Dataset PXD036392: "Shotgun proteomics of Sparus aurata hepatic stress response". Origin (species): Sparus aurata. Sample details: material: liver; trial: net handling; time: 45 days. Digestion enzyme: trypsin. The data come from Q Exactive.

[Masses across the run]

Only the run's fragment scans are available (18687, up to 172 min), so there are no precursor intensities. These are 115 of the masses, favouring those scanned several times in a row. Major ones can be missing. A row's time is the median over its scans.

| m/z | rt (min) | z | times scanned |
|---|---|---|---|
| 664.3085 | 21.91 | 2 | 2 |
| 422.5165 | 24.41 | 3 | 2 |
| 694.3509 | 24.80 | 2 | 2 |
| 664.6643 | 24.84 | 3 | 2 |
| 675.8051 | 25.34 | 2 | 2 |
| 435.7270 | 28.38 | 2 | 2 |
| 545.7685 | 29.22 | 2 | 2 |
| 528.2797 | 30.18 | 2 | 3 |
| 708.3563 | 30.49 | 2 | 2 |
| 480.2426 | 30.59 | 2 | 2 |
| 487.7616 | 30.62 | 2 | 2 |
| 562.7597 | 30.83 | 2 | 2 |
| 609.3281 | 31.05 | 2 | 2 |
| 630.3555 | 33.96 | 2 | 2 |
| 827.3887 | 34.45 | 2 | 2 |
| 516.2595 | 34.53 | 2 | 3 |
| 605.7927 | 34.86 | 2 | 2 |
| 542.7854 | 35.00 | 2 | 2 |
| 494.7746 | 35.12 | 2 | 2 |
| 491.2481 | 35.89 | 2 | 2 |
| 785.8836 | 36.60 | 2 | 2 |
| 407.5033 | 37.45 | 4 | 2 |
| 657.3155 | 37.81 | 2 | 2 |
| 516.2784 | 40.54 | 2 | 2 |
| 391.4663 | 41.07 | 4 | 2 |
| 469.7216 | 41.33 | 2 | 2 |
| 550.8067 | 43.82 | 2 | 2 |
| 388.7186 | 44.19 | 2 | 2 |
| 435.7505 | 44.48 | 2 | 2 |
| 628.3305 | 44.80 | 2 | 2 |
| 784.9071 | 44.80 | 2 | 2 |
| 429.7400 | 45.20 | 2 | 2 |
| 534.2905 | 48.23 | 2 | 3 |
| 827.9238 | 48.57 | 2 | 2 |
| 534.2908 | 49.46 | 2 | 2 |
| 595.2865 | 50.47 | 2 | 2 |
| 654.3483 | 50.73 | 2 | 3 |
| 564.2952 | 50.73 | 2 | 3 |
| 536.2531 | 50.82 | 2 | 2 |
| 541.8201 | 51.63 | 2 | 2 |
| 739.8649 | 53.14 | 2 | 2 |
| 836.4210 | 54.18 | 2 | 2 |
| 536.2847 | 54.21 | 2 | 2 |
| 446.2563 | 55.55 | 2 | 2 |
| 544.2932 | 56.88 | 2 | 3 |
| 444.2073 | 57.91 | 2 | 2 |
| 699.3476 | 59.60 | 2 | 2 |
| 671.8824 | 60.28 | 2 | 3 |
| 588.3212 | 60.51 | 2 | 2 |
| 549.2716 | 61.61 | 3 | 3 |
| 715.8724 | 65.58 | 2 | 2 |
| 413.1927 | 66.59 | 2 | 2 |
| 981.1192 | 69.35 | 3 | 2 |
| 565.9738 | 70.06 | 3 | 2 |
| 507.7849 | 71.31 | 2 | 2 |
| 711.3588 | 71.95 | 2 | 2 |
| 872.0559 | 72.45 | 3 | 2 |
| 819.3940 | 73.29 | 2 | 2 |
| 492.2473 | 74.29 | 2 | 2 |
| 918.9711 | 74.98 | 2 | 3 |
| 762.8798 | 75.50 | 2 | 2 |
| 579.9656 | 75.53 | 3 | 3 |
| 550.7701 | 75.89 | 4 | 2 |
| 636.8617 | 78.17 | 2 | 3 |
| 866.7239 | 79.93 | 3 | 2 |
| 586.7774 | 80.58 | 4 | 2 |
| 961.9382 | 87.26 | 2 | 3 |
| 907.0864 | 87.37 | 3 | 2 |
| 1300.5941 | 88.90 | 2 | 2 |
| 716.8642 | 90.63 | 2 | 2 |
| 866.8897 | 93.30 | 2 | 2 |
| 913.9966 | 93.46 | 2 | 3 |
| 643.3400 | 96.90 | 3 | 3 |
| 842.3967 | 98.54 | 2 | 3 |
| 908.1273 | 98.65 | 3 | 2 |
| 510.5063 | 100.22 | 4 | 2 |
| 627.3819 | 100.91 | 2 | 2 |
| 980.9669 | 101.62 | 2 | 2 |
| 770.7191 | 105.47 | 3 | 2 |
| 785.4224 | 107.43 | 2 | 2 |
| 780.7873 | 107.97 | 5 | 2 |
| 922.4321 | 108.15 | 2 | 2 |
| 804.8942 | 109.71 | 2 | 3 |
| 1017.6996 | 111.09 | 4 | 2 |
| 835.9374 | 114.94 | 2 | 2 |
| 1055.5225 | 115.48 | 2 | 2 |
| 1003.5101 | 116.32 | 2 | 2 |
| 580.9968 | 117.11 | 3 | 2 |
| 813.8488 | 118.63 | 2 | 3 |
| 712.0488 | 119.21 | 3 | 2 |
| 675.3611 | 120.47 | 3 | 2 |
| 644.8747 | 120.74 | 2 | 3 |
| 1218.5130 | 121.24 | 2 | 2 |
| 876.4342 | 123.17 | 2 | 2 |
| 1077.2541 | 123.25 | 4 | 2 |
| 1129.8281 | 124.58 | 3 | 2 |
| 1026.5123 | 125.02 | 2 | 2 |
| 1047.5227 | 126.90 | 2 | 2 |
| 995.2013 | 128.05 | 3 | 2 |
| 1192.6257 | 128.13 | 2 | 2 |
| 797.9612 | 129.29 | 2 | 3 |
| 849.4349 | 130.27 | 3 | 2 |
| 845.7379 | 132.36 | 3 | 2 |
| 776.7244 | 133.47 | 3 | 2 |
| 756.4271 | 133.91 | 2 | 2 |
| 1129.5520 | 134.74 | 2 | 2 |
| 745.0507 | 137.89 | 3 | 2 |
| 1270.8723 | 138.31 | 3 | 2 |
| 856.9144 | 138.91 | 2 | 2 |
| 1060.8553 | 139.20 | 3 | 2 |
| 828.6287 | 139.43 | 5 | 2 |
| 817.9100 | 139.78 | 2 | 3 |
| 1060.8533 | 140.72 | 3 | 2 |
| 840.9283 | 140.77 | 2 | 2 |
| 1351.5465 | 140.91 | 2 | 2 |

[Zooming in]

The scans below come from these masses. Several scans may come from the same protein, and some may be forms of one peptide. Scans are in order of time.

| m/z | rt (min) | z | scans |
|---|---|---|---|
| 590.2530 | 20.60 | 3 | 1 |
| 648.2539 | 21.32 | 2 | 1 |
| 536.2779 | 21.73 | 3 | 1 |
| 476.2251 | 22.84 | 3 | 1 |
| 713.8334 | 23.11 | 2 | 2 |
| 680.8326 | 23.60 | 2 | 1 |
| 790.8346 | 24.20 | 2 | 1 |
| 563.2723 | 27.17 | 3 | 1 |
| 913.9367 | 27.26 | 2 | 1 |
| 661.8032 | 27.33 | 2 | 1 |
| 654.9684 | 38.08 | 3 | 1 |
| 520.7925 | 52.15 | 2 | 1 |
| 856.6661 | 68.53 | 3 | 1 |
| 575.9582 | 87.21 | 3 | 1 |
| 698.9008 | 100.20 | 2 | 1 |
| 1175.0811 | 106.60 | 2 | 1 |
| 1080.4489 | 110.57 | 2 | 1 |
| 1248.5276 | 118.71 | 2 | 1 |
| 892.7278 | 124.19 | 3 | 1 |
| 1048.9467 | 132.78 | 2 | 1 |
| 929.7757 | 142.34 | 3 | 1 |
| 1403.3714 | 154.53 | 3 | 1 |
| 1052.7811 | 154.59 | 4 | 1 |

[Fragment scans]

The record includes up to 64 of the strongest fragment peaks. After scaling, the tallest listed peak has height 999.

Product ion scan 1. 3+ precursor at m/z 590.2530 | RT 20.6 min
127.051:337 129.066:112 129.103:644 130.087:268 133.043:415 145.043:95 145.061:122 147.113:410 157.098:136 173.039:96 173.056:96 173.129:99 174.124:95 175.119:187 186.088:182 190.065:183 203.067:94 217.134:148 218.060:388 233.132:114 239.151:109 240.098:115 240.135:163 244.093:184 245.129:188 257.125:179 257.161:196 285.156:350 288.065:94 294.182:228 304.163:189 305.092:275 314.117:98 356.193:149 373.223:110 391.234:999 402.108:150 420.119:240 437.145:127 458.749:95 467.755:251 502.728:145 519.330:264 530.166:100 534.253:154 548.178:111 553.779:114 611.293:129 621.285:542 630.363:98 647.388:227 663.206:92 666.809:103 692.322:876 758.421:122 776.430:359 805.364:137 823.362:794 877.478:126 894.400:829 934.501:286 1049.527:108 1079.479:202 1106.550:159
Best match: C(cam)GSDQDGDGTEQKPFK, probability 99%
Annotation: GS-H2O internal = 127.051; y1-H2O = 129.103; y1-NH3 = 130.087; a1 = 133.043; GS internal = 145.061; y1 = 147.113; DG internal = 173.056; a2 = 190.065; SD internal = 203.067; PF-CO internal = 217.134; b2 = 218.060; DQ internal = 244.093; PF internal = 245.129; QK internal = 257.161; y2 = 294.182; b3 = 305.092; y3-H2O = 373.223; y3 = 391.234; b4-H2O = 402.108; b4 = 420.119; y8-H2O²⁺ = 458.749; y8²⁺ = 467.755; y4 = 519.330; b5-H2O = 530.166; b5 = 548.178; y10²⁺ = 553.779; y11²⁺ = 611.293; y5-NH3 = 630.363; y5 = 647.388; b6 = 663.206; y12-NH3²⁺ = 666.809; y6-H2O = 758.421; y6 = 776.430; y7 = 877.478; y8 = 934.501; y9 = 1049.527; y10 = 1106.550

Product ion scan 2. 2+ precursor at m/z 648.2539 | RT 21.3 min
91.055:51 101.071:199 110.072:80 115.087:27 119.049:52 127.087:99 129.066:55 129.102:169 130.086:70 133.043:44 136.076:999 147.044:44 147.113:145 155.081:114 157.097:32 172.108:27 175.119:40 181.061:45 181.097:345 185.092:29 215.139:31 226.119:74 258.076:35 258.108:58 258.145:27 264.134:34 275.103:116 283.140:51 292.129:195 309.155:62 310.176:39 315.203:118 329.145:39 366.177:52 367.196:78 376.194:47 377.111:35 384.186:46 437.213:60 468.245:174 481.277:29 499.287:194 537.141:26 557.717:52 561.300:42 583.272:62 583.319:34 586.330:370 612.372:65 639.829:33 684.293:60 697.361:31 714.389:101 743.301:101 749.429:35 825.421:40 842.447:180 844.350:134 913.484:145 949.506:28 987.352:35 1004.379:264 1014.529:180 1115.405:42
Best match: YQC(cam)TC(cam)DTGYK, probability 99%
Annotation: imm(Q) = 101.071; y1-H2O = 129.102; y1-NH3 = 130.086; imm(C(cam)) = 133.043; imm(Y) = 136.076; y1 = 147.113; a2 = 264.134; b2-NH3 = 275.103; b2 = 292.129; y2 = 310.176; y3 = 367.196; TC(cam)D internal = 377.111; y4 = 468.245; C(cam)TC(cam)D internal = 537.141; y9-H2O²⁺ = 557.717; y5 = 583.272; y6 = 743.301; y7 = 844.350; y8-NH3 = 987.352; y8 = 1004.379; y9-NH3 = 1115.405
Likely also present: GPQTAQQPLSNR (2+), giving b2 = 155.081; y1 = 175.119; b3 = 283.140; y3 = 376.194; b4 = 384.186; y5 = 586.330; y6 = 714.389; y7 = 842.447; y8 = 913.484; y9 = 1014.529

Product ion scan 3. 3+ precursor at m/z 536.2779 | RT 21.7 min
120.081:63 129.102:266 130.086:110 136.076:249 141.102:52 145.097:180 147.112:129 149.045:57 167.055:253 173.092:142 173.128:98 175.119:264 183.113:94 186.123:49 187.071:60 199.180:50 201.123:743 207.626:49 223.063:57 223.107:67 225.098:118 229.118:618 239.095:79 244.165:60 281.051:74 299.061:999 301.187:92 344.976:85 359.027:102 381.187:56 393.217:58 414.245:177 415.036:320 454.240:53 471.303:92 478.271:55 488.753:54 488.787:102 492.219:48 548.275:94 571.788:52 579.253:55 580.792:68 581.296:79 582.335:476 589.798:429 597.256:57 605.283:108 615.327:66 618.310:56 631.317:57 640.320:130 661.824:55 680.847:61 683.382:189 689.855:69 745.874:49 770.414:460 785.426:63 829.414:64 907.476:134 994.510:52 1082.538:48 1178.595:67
Best match: VEVTPSSHSTPAPAAR, probability 99%
Annotation: y1 = 175.119; a2 = 201.123; y4²⁺ = 207.626; SH internal = 225.098; b2 = 229.118; y4 = 414.245; y9²⁺ = 454.240; y10-H2O²⁺ = 488.753; y12-H2O²⁺ = 580.792; y12-H2O²⁺ isotope = 581.296; y6 = 582.335; y12²⁺ = 589.798; y13-H2O²⁺ = 631.317; y13²⁺ = 640.320; y14-H2O²⁺ = 680.847; y7 = 683.382; y14²⁺ = 689.855; y8 = 770.414; y9 = 907.476; y10 = 994.510; y12 = 1178.595

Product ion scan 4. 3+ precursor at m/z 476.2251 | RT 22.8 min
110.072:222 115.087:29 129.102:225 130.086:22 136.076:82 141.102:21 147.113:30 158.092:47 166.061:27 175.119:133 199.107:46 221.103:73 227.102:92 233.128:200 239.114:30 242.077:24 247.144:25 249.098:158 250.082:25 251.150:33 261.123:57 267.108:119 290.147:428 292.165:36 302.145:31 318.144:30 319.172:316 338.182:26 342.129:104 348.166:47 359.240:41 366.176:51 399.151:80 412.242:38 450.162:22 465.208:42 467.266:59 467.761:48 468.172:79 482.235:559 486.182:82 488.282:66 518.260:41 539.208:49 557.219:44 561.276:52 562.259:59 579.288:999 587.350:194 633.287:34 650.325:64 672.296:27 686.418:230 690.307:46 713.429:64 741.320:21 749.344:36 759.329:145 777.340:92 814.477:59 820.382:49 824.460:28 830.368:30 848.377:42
Best match: KYPEDGSAPYGSR, probability 99%
Annotation: imm(Y) = 136.076; y1-NH3 = 158.092; y1 = 175.119; PE-CO internal = 199.107; PE internal = 227.102; YP-CO internal = 233.128; YP internal = 261.123; y5²⁺ = 290.147; b2 = 292.165; y3-NH3 = 302.145; PYG internal = 318.144; y3 = 319.172; PED internal = 342.129; PEDG internal = 399.151; y4-NH3 = 465.208; y4 = 482.235; PEDGS internal = 486.182; b4 = 518.260; PEDGSA internal = 557.219; y5-H2O = 561.276; y5-NH3 = 562.259; y5 = 579.288; b5 = 633.287; y6 = 650.325; b6-H2O = 672.296; b6 = 690.307; a7 = 749.344; b7-H2O = 759.329; b7 = 777.340; a8 = 820.382; b8-H2O = 830.368; b8 = 848.377

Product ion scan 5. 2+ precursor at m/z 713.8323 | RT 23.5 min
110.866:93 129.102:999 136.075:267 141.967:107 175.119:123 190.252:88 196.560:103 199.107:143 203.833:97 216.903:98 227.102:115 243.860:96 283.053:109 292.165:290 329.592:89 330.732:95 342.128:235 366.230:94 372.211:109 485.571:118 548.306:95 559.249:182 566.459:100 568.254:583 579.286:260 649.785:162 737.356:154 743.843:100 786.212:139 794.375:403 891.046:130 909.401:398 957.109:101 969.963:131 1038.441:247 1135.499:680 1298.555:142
The same neutral mass as scan 4, in a different charge state. The peaks in common include that scan's b2, y1 and y5.
Best match: KYPEDGSAPYGSR, probability 99%
Annotation: imm(Y) = 136.075; y1 = 175.119; PE-CO internal = 199.107; PE internal = 227.102; b2 = 292.165; PED internal = 342.128; y11-H2O²⁺ = 559.249; y11²⁺ = 568.254; y5 = 579.286; y12²⁺ = 649.785; y7 = 737.356; y8 = 794.375; y9 = 909.401; y10 = 1038.441; y11 = 1135.499; y12 = 1298.555

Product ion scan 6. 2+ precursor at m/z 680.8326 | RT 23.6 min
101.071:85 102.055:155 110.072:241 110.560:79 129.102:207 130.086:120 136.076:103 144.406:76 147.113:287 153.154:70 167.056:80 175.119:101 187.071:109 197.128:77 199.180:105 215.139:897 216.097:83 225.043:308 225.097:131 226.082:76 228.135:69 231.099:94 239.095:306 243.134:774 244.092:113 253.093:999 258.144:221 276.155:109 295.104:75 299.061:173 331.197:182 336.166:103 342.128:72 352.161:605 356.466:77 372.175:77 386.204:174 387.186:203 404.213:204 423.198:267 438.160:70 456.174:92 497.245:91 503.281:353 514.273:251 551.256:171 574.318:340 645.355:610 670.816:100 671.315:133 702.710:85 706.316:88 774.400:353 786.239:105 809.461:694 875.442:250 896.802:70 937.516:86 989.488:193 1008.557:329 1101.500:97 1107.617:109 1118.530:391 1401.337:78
Best match: no confident match

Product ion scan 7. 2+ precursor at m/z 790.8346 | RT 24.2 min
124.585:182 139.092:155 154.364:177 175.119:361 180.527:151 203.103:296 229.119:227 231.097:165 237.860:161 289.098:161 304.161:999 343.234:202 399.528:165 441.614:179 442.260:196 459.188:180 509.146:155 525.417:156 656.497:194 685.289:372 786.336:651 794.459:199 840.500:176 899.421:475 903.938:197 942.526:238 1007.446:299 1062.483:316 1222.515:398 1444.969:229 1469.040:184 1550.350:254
Best match: TEQC(cam)YLTHEDER, probability 99%
Annotation: y1 = 175.119; a2 = 203.103; b2 = 231.097; QC(cam) internal = 289.098; y2 = 304.161; y5 = 685.289; y6 = 786.336; y7 = 899.421; y8 = 1062.483; y9 = 1222.515

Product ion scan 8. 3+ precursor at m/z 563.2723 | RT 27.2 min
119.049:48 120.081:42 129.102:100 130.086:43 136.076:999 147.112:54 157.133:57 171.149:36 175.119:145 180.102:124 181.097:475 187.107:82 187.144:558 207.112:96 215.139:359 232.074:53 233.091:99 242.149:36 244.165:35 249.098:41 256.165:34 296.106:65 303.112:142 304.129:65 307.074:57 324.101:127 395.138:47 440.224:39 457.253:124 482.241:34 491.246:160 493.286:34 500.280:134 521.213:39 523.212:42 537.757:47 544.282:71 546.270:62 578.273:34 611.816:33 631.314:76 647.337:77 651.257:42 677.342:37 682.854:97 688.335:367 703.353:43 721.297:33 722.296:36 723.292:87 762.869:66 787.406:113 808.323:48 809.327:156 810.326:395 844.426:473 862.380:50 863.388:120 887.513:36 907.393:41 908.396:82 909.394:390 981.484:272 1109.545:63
Best match: YC(cam)AALQHGVGSSPGQR, probability 99%
Annotation: imm(Y) = 136.076; y1 = 175.119; C(cam)A internal = 232.074; LQ internal = 242.149; AAL internal = 256.165; a2 = 296.106; C(cam)AA internal = 303.112; b2 = 324.101; b3 = 395.138; y4-NH3 = 440.224; y4 = 457.253; y10-H2O²⁺ = 482.241; y10²⁺ = 491.246; y5 = 544.282; y11-H2O²⁺ = 546.270; y12²⁺ = 611.816; y6 = 631.314; y13²⁺ = 647.337; y14²⁺ = 682.854; y7 = 688.335; y15²⁺ = 762.869; y8 = 787.406; y9 = 844.426; y10 = 981.484; y11 = 1109.545

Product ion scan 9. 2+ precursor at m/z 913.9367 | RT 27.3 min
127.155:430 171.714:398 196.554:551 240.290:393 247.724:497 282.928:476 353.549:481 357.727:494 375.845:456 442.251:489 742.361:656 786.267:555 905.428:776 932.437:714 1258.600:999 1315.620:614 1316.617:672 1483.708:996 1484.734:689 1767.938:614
Best match: QAGSPAGPASADQTQEVGR, probability 60%
Annotation: y15²⁺ = 742.361; y8 = 932.437; y12 = 1258.600; y13 = 1315.620; y13 isotope = 1316.617; y15 = 1483.708

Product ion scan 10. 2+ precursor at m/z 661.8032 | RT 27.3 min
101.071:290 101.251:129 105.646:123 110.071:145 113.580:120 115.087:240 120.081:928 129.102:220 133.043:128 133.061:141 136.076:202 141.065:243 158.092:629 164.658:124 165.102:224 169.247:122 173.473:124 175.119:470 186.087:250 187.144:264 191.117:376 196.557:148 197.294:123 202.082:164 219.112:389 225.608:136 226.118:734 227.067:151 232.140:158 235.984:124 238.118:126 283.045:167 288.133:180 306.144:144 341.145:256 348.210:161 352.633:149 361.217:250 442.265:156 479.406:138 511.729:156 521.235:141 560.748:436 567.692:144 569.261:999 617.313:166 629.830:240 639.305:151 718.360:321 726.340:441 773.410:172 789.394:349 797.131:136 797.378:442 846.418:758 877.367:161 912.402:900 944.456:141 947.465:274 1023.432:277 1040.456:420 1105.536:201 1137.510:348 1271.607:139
Best match: NAPQDASYDSVR, probability 99%
Annotation: imm(Q) = 101.071; imm(Y) = 136.076; a2 = 158.092; y1 = 175.119; b2 = 186.087; PQD internal = 341.145; y3 = 361.217; y9-H2O²⁺ = 511.729; y10-NH3²⁺ = 560.748; y10²⁺ = 569.261; y5 = 639.305; y6 = 726.340; y7 = 797.378; y8 = 912.402; y9-NH3 = 1023.432; y9 = 1040.456; y10 = 1137.510
Likely also present: FASATGATTFHGR (2+), giving b2 = 219.112; y2 = 232.140; b3 = 306.144; y5 = 617.313; y6 = 718.360; y7 = 789.394; y8 = 846.418; y9 = 947.465; y11 = 1105.536

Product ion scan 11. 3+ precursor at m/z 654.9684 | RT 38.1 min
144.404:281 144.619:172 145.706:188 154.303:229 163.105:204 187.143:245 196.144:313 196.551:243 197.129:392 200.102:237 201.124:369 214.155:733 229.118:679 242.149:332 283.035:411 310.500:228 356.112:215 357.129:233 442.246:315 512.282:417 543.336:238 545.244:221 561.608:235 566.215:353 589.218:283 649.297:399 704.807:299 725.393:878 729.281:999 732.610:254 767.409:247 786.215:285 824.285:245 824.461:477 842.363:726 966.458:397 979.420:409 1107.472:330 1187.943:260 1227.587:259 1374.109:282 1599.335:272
Best match: QLAQNTAEGAHIYAC(cam)C(cam)R, probability 90%
Annotation: a2 = 214.155; b2 = 242.149; y4 = 566.215; parent-NH3³⁺ = 649.297; y12²⁺ = 704.807; y5 = 729.281; y6 = 842.363; b10-H2O = 966.458; y7 = 979.420; y9 = 1107.472

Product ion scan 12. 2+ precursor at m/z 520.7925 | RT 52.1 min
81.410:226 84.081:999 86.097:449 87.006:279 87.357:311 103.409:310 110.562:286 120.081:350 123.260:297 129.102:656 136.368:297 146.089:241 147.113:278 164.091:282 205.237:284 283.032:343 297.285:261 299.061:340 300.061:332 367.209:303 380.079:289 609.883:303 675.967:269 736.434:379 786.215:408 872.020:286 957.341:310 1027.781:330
Best match: no reliable match

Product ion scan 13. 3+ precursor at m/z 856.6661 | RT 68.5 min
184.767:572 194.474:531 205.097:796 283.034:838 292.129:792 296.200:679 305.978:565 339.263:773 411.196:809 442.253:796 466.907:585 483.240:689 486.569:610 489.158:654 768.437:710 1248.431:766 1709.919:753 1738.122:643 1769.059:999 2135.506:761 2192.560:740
Best match: GFSLDPNAQTC(cam)EDMDEC(cam)DGNHR, probability 60%
Annotation: b2 = 205.097; b3 = 292.129; PNAQ internal = 411.196; y4 = 483.240; y10 = 1248.431

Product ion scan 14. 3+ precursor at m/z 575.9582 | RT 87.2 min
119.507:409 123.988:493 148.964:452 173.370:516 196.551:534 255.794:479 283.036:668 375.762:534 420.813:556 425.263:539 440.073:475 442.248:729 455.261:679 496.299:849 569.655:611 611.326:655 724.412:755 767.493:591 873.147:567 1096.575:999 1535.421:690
Best match: IC(cam)DQISDAVLDAHLR, probability 90%
Annotation: y3 = 425.263; y4 = 496.299; y5 = 611.326; y6 = 724.412; y10 = 1096.575

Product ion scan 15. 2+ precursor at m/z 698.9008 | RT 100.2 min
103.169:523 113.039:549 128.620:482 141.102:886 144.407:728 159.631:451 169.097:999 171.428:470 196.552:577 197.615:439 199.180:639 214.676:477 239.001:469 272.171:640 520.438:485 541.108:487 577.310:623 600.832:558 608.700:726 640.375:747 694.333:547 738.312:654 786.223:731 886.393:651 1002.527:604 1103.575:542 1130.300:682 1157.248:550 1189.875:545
Best match: LLPAFNTPTGIPR, probability 90%
Annotation: a2 = 199.180; y2 = 272.171; y11-NH3²⁺ = 577.310; y6 = 640.375; y9 = 1002.527

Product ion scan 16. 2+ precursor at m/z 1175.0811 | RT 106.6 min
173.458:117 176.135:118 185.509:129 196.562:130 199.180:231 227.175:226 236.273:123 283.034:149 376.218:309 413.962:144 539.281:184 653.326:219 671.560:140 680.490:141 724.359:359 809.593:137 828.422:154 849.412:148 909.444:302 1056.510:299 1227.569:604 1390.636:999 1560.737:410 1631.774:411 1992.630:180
Best match: IIMTTSAAGIYGNFGQANYSAAK, probability 99%
Annotation: a2 = 199.180; b2 = 227.175; y4 = 376.218; y5 = 539.281; y6 = 653.326; y7 = 724.359; b9-H2O = 828.422; y9 = 909.444; y10 = 1056.510; y12 = 1227.569; y13 = 1390.636; y15 = 1560.737; y16 = 1631.774

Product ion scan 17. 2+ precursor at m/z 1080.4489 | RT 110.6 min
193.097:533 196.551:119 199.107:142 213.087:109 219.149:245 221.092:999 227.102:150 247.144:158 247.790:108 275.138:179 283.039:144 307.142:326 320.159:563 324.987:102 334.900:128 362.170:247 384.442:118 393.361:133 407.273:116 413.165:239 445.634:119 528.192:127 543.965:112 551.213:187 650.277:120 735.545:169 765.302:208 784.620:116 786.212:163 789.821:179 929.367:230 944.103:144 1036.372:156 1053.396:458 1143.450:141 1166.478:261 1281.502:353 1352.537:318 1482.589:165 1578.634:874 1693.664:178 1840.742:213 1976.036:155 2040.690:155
Best match: GYVFDPEADIC(cam)QDVDEC(cam)K, probability 99%
Annotation: a2 = 193.097; PE-CO internal = 199.107; DP internal = 213.087; VF-CO internal = 219.149; b2 = 221.092; PE internal = 227.102; VF internal = 247.144; y2 = 307.142; b3 = 320.159; VFD internal = 362.170; DPEA internal = 413.165; y4 = 551.213; y5 = 650.277; y6 = 765.302; y13²⁺ = 789.821; y8-NH3 = 1036.372; y8 = 1053.396; y9 = 1166.478; y10 = 1281.502; y11 = 1352.537; y13 = 1578.634; y14 = 1693.664; y15 = 1840.742

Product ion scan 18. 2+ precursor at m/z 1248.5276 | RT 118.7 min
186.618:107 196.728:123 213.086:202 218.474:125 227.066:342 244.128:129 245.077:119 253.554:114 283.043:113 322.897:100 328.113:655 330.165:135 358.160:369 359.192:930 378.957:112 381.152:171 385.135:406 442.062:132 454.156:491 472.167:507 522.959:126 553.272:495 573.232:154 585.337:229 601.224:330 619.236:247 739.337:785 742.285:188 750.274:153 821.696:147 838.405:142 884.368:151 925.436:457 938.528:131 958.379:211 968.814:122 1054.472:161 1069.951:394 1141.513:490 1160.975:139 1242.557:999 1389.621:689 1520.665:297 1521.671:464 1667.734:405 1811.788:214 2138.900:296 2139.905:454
Best match: (ac)-SDLPDDGSFMFTSESVGEGHPDK, probability 99%
Annotation: PD internal = 213.086; b2-H2O = 227.066; y2-H2O = 244.128; b2 = 245.077; PDD internal = 328.113; a3 = 330.165; b3 = 358.160; y3 = 359.192; GEGH internal = 381.152; PDDG internal = 385.135; PDDGS internal = 472.167; y5 = 553.272; PDDGSF internal = 619.236; y7 = 739.337; b7 = 742.285; y8 = 838.405; y9 = 925.436; b9-H2O = 958.379; y10 = 1054.472; y20²⁺ = 1069.951; y11 = 1141.513; y12 = 1242.557; y13 = 1389.621; y14 = 1520.665; y14 isotope = 1521.671; y15 = 1667.734; y17 = 1811.788; y20 = 2138.900; y20 isotope = 2139.905

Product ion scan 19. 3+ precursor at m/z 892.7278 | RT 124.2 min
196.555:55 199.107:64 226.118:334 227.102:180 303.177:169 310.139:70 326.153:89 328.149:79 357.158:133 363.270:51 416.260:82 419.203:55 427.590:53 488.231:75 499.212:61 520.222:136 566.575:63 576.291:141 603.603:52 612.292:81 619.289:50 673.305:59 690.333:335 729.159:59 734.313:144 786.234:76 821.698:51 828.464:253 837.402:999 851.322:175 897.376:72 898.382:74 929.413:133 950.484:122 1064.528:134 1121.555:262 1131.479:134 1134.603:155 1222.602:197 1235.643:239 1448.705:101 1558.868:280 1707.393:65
Best match: VDYPQMYSEDPETGNIFNC(cam)IQR, probability 99%
Annotation: PE-CO internal = 199.107; PQ internal = 226.118; PE internal = 227.102; y2 = 303.177; PET-H2O internal = 310.139; PET internal = 328.149; PQM internal = 357.158; y3 = 416.260; y6²⁺ = 419.203; PETGN internal = 499.212; YPQM internal = 520.222; y4 = 576.291; y5-NH3 = 673.305; y5 = 690.333; b6 = 734.313; y6 = 837.402; b7 = 897.376; b7 isotope = 898.382; y7 = 950.484; y8 = 1064.528; y9 = 1121.555; y10 = 1222.602; y12 = 1448.705

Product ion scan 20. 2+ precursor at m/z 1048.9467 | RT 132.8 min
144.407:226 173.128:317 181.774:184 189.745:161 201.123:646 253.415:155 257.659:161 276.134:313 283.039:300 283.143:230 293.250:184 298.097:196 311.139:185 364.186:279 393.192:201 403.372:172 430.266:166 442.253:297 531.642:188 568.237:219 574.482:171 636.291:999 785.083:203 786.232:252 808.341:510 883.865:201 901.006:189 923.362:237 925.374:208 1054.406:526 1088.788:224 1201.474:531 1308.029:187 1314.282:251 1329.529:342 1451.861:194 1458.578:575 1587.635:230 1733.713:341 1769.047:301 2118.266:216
Best match: TVYFQEQFMDGDGWMSR, probability 99%
Annotation: a2 = 173.128; b2 = 201.123; FQ internal = 276.134; YF-CO internal = 283.143; YF internal = 311.139; b3 = 364.186; y3 = 393.192; YFQE internal = 568.237; y5 = 636.291; y7 = 808.341; y8 = 923.362; y9 = 1054.406; y10 = 1201.474; y11 = 1329.529; y12 = 1458.578; y14 = 1733.713

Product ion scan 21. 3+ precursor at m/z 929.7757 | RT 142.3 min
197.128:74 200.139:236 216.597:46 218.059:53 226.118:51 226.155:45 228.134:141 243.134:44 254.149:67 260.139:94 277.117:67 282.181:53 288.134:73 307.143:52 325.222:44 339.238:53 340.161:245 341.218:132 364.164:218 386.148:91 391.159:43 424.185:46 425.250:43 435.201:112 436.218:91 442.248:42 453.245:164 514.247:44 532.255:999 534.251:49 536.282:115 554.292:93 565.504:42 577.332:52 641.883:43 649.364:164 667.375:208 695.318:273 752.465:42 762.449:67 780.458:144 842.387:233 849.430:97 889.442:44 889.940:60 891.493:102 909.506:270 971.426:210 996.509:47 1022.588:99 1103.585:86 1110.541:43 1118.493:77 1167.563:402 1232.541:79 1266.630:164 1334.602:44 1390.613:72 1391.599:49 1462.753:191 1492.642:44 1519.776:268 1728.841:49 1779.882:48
Best match: PGGQLTLLEIGC(cam)GTGTNFEFYPAGC(cam)K, probability 99%
Annotation: GC(cam) internal = 218.059; PAG internal = 226.118; LE internal = 243.134; FE internal = 277.117; y2 = 307.143; b4 = 340.161; y3 = 364.164; PAGC(cam) internal = 386.148; NFE internal = 391.159; FEF internal = 424.185; a5 = 425.250; y4 = 435.201; b5-NH3 = 436.218; b5 = 453.245; y5 = 532.255; b6-H2O = 536.282; b6 = 554.292; b7-H2O = 649.364; b7 = 667.375; y6 = 695.318; a8 = 752.465; b8-H2O = 762.449; b8 = 780.458; y7 = 842.387; b9-H2O = 891.493; b9 = 909.506; y8 = 971.426; b10 = 1022.588; y9 = 1118.493; y10 = 1232.541; y12 = 1390.613

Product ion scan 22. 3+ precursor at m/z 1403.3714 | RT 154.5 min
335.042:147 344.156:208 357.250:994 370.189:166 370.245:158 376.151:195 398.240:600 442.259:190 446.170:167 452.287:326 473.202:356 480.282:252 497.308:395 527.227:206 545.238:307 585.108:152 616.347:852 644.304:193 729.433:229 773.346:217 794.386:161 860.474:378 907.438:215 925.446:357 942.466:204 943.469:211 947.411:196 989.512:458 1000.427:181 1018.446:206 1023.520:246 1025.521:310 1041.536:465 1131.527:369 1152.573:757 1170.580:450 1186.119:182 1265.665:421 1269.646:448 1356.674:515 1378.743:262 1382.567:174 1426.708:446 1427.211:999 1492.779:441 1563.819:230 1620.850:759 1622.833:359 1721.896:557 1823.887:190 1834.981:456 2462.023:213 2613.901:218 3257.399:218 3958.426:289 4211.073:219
Best match: GLNLVGC(cam)DLVEVSPPYDTTGNTALTGANLLYEMLC(cam)VLPK, probability 99%
Annotation: GNTA internal = 344.156; y3 = 357.250; a4 = 370.245; PYD internal = 376.151; b4 = 398.240; GC(cam)DL internal = 446.170; PPYD internal = 473.202; b5-NH3 = 480.282; b5 = 497.308; y5 = 616.347; y6 = 729.433; y7 = 860.474; b9-NH3 = 925.446; b9 = 942.466; b9 isotope = 943.469; y8 = 989.512; b10-H2O = 1023.520; b10 = 1041.536; y9 = 1152.573; b11 = 1170.580; y10 = 1265.665; b12 = 1269.646; b13 = 1356.674; y11 = 1378.743; y26²⁺ = 1426.708; y26²⁺ isotope = 1427.211; y12 = 1492.779; y13 = 1563.819; y14 = 1620.850; y15 = 1721.896; y16 = 1834.981

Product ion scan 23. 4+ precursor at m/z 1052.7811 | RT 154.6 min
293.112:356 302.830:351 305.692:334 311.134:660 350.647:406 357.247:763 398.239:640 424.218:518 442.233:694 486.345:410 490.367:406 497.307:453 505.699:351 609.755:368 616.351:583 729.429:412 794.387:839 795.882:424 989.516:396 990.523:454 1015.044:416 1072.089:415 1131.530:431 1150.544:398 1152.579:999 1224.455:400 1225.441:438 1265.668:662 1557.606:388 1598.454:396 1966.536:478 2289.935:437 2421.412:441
Same neutral mass as scan 22, in a different charge state and at about the same time. Recurring here: scan 22's b4, b5, y3, y5, y6, y8, y9 and y10.
Best match: GLNLVGC(cam)DLVEVSPPYDTTGNTALTGANLLYEMLC(cam)VLPK, probability 60%
Annotation: y3 = 357.247; b4 = 398.239; b5 = 497.307; y5 = 616.351; y6 = 729.429; y8 = 989.516; y8 isotope = 990.523; y9 = 1152.579; y10 = 1265.668

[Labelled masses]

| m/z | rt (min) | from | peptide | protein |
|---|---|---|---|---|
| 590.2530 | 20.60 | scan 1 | C(cam)GSDQDGDGTEQKPFK | NARS1 |
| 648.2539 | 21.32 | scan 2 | YQC(cam)TC(cam)DTGYK | FBN1 |
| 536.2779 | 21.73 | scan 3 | VEVTPSSHSTPAPAAR | SPTBN1 |
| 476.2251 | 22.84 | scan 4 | KYPEDGSAPYGSR | fbp1b |
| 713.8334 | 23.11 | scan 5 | KYPEDGSAPYGSR | fbp1b |
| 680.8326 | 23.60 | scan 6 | unassigned | - |
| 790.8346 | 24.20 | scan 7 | TEQC(cam)YLTHEDER | FBN1 |
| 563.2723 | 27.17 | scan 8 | YC(cam)AALQHGVGSSPGQR | Prolyl endopeptidase (A0A671VTG7) |
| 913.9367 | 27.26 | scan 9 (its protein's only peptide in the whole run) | QAGSPAGPASADQTQEVGR (uncertain) | CDC42BPA, if the peptide is right (rests on one peptide) |
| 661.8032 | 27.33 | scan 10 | NAPQDASYDSVR | GCN1 |
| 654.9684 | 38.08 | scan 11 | QLAQNTAEGAHIYAC(cam)C(cam)R | Zgc:158868 (A0A671Y4L5) |
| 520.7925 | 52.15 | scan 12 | unassigned | - |
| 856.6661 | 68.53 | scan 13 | GFSLDPNAQTC(cam)EDMDEC(cam)DGNHR (uncertain) | FBN1, if the peptide is right |
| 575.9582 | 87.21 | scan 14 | IC(cam)DQISDAVLDAHLR | MAT1A |
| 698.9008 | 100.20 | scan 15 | LLPAFNTPTGIPR | MAN1C1 |
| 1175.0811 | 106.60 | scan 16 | IIMTTSAAGIYGNFGQANYSAAK | HSD17B4 |
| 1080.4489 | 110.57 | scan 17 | GYVFDPEADIC(cam)QDVDEC(cam)K | FBN1 |
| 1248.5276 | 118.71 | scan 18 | (ac)-SDLPDDGSFMFTSESVGEGHPDK | MAT1A |
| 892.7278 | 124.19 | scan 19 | VDYPQMYSEDPETGNIFNC(cam)IQR | MGST3 |
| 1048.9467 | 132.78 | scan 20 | TVYFQEQFMDGDGWMSR | Calreticulin (A0A671Y4D4) |
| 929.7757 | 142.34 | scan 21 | PGGQLTLLEIGC(cam)GTGTNFEFYPAGC(cam)K | TMT1A |
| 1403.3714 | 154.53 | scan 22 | GLNLVGC(cam)DLVEVSPPYDTTGNTALTGANLLYEMLC(cam)VLPK | AGMAT |
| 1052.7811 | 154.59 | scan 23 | GLNLVGC(cam)DLVEVSPPYDTTGNTALTGANLLYEMLC(cam)VLPK (uncertain) | AGMAT, if the peptide is right |

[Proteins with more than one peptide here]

- Scans 2, 7 and 17: 3 peptides of Fibrillin-1 (FBN1, A0A671W6E2). These scans cover residues 746-763, 906-917 and 1129-1138 of its 2740 residues. Scan 13 may belong here too.
- Scans 14 and 18: 2 peptides of S-adenosylmethionine synthase (MAT1A, A0A671YP32). These scans cover residues 10-47 of its 395 residues.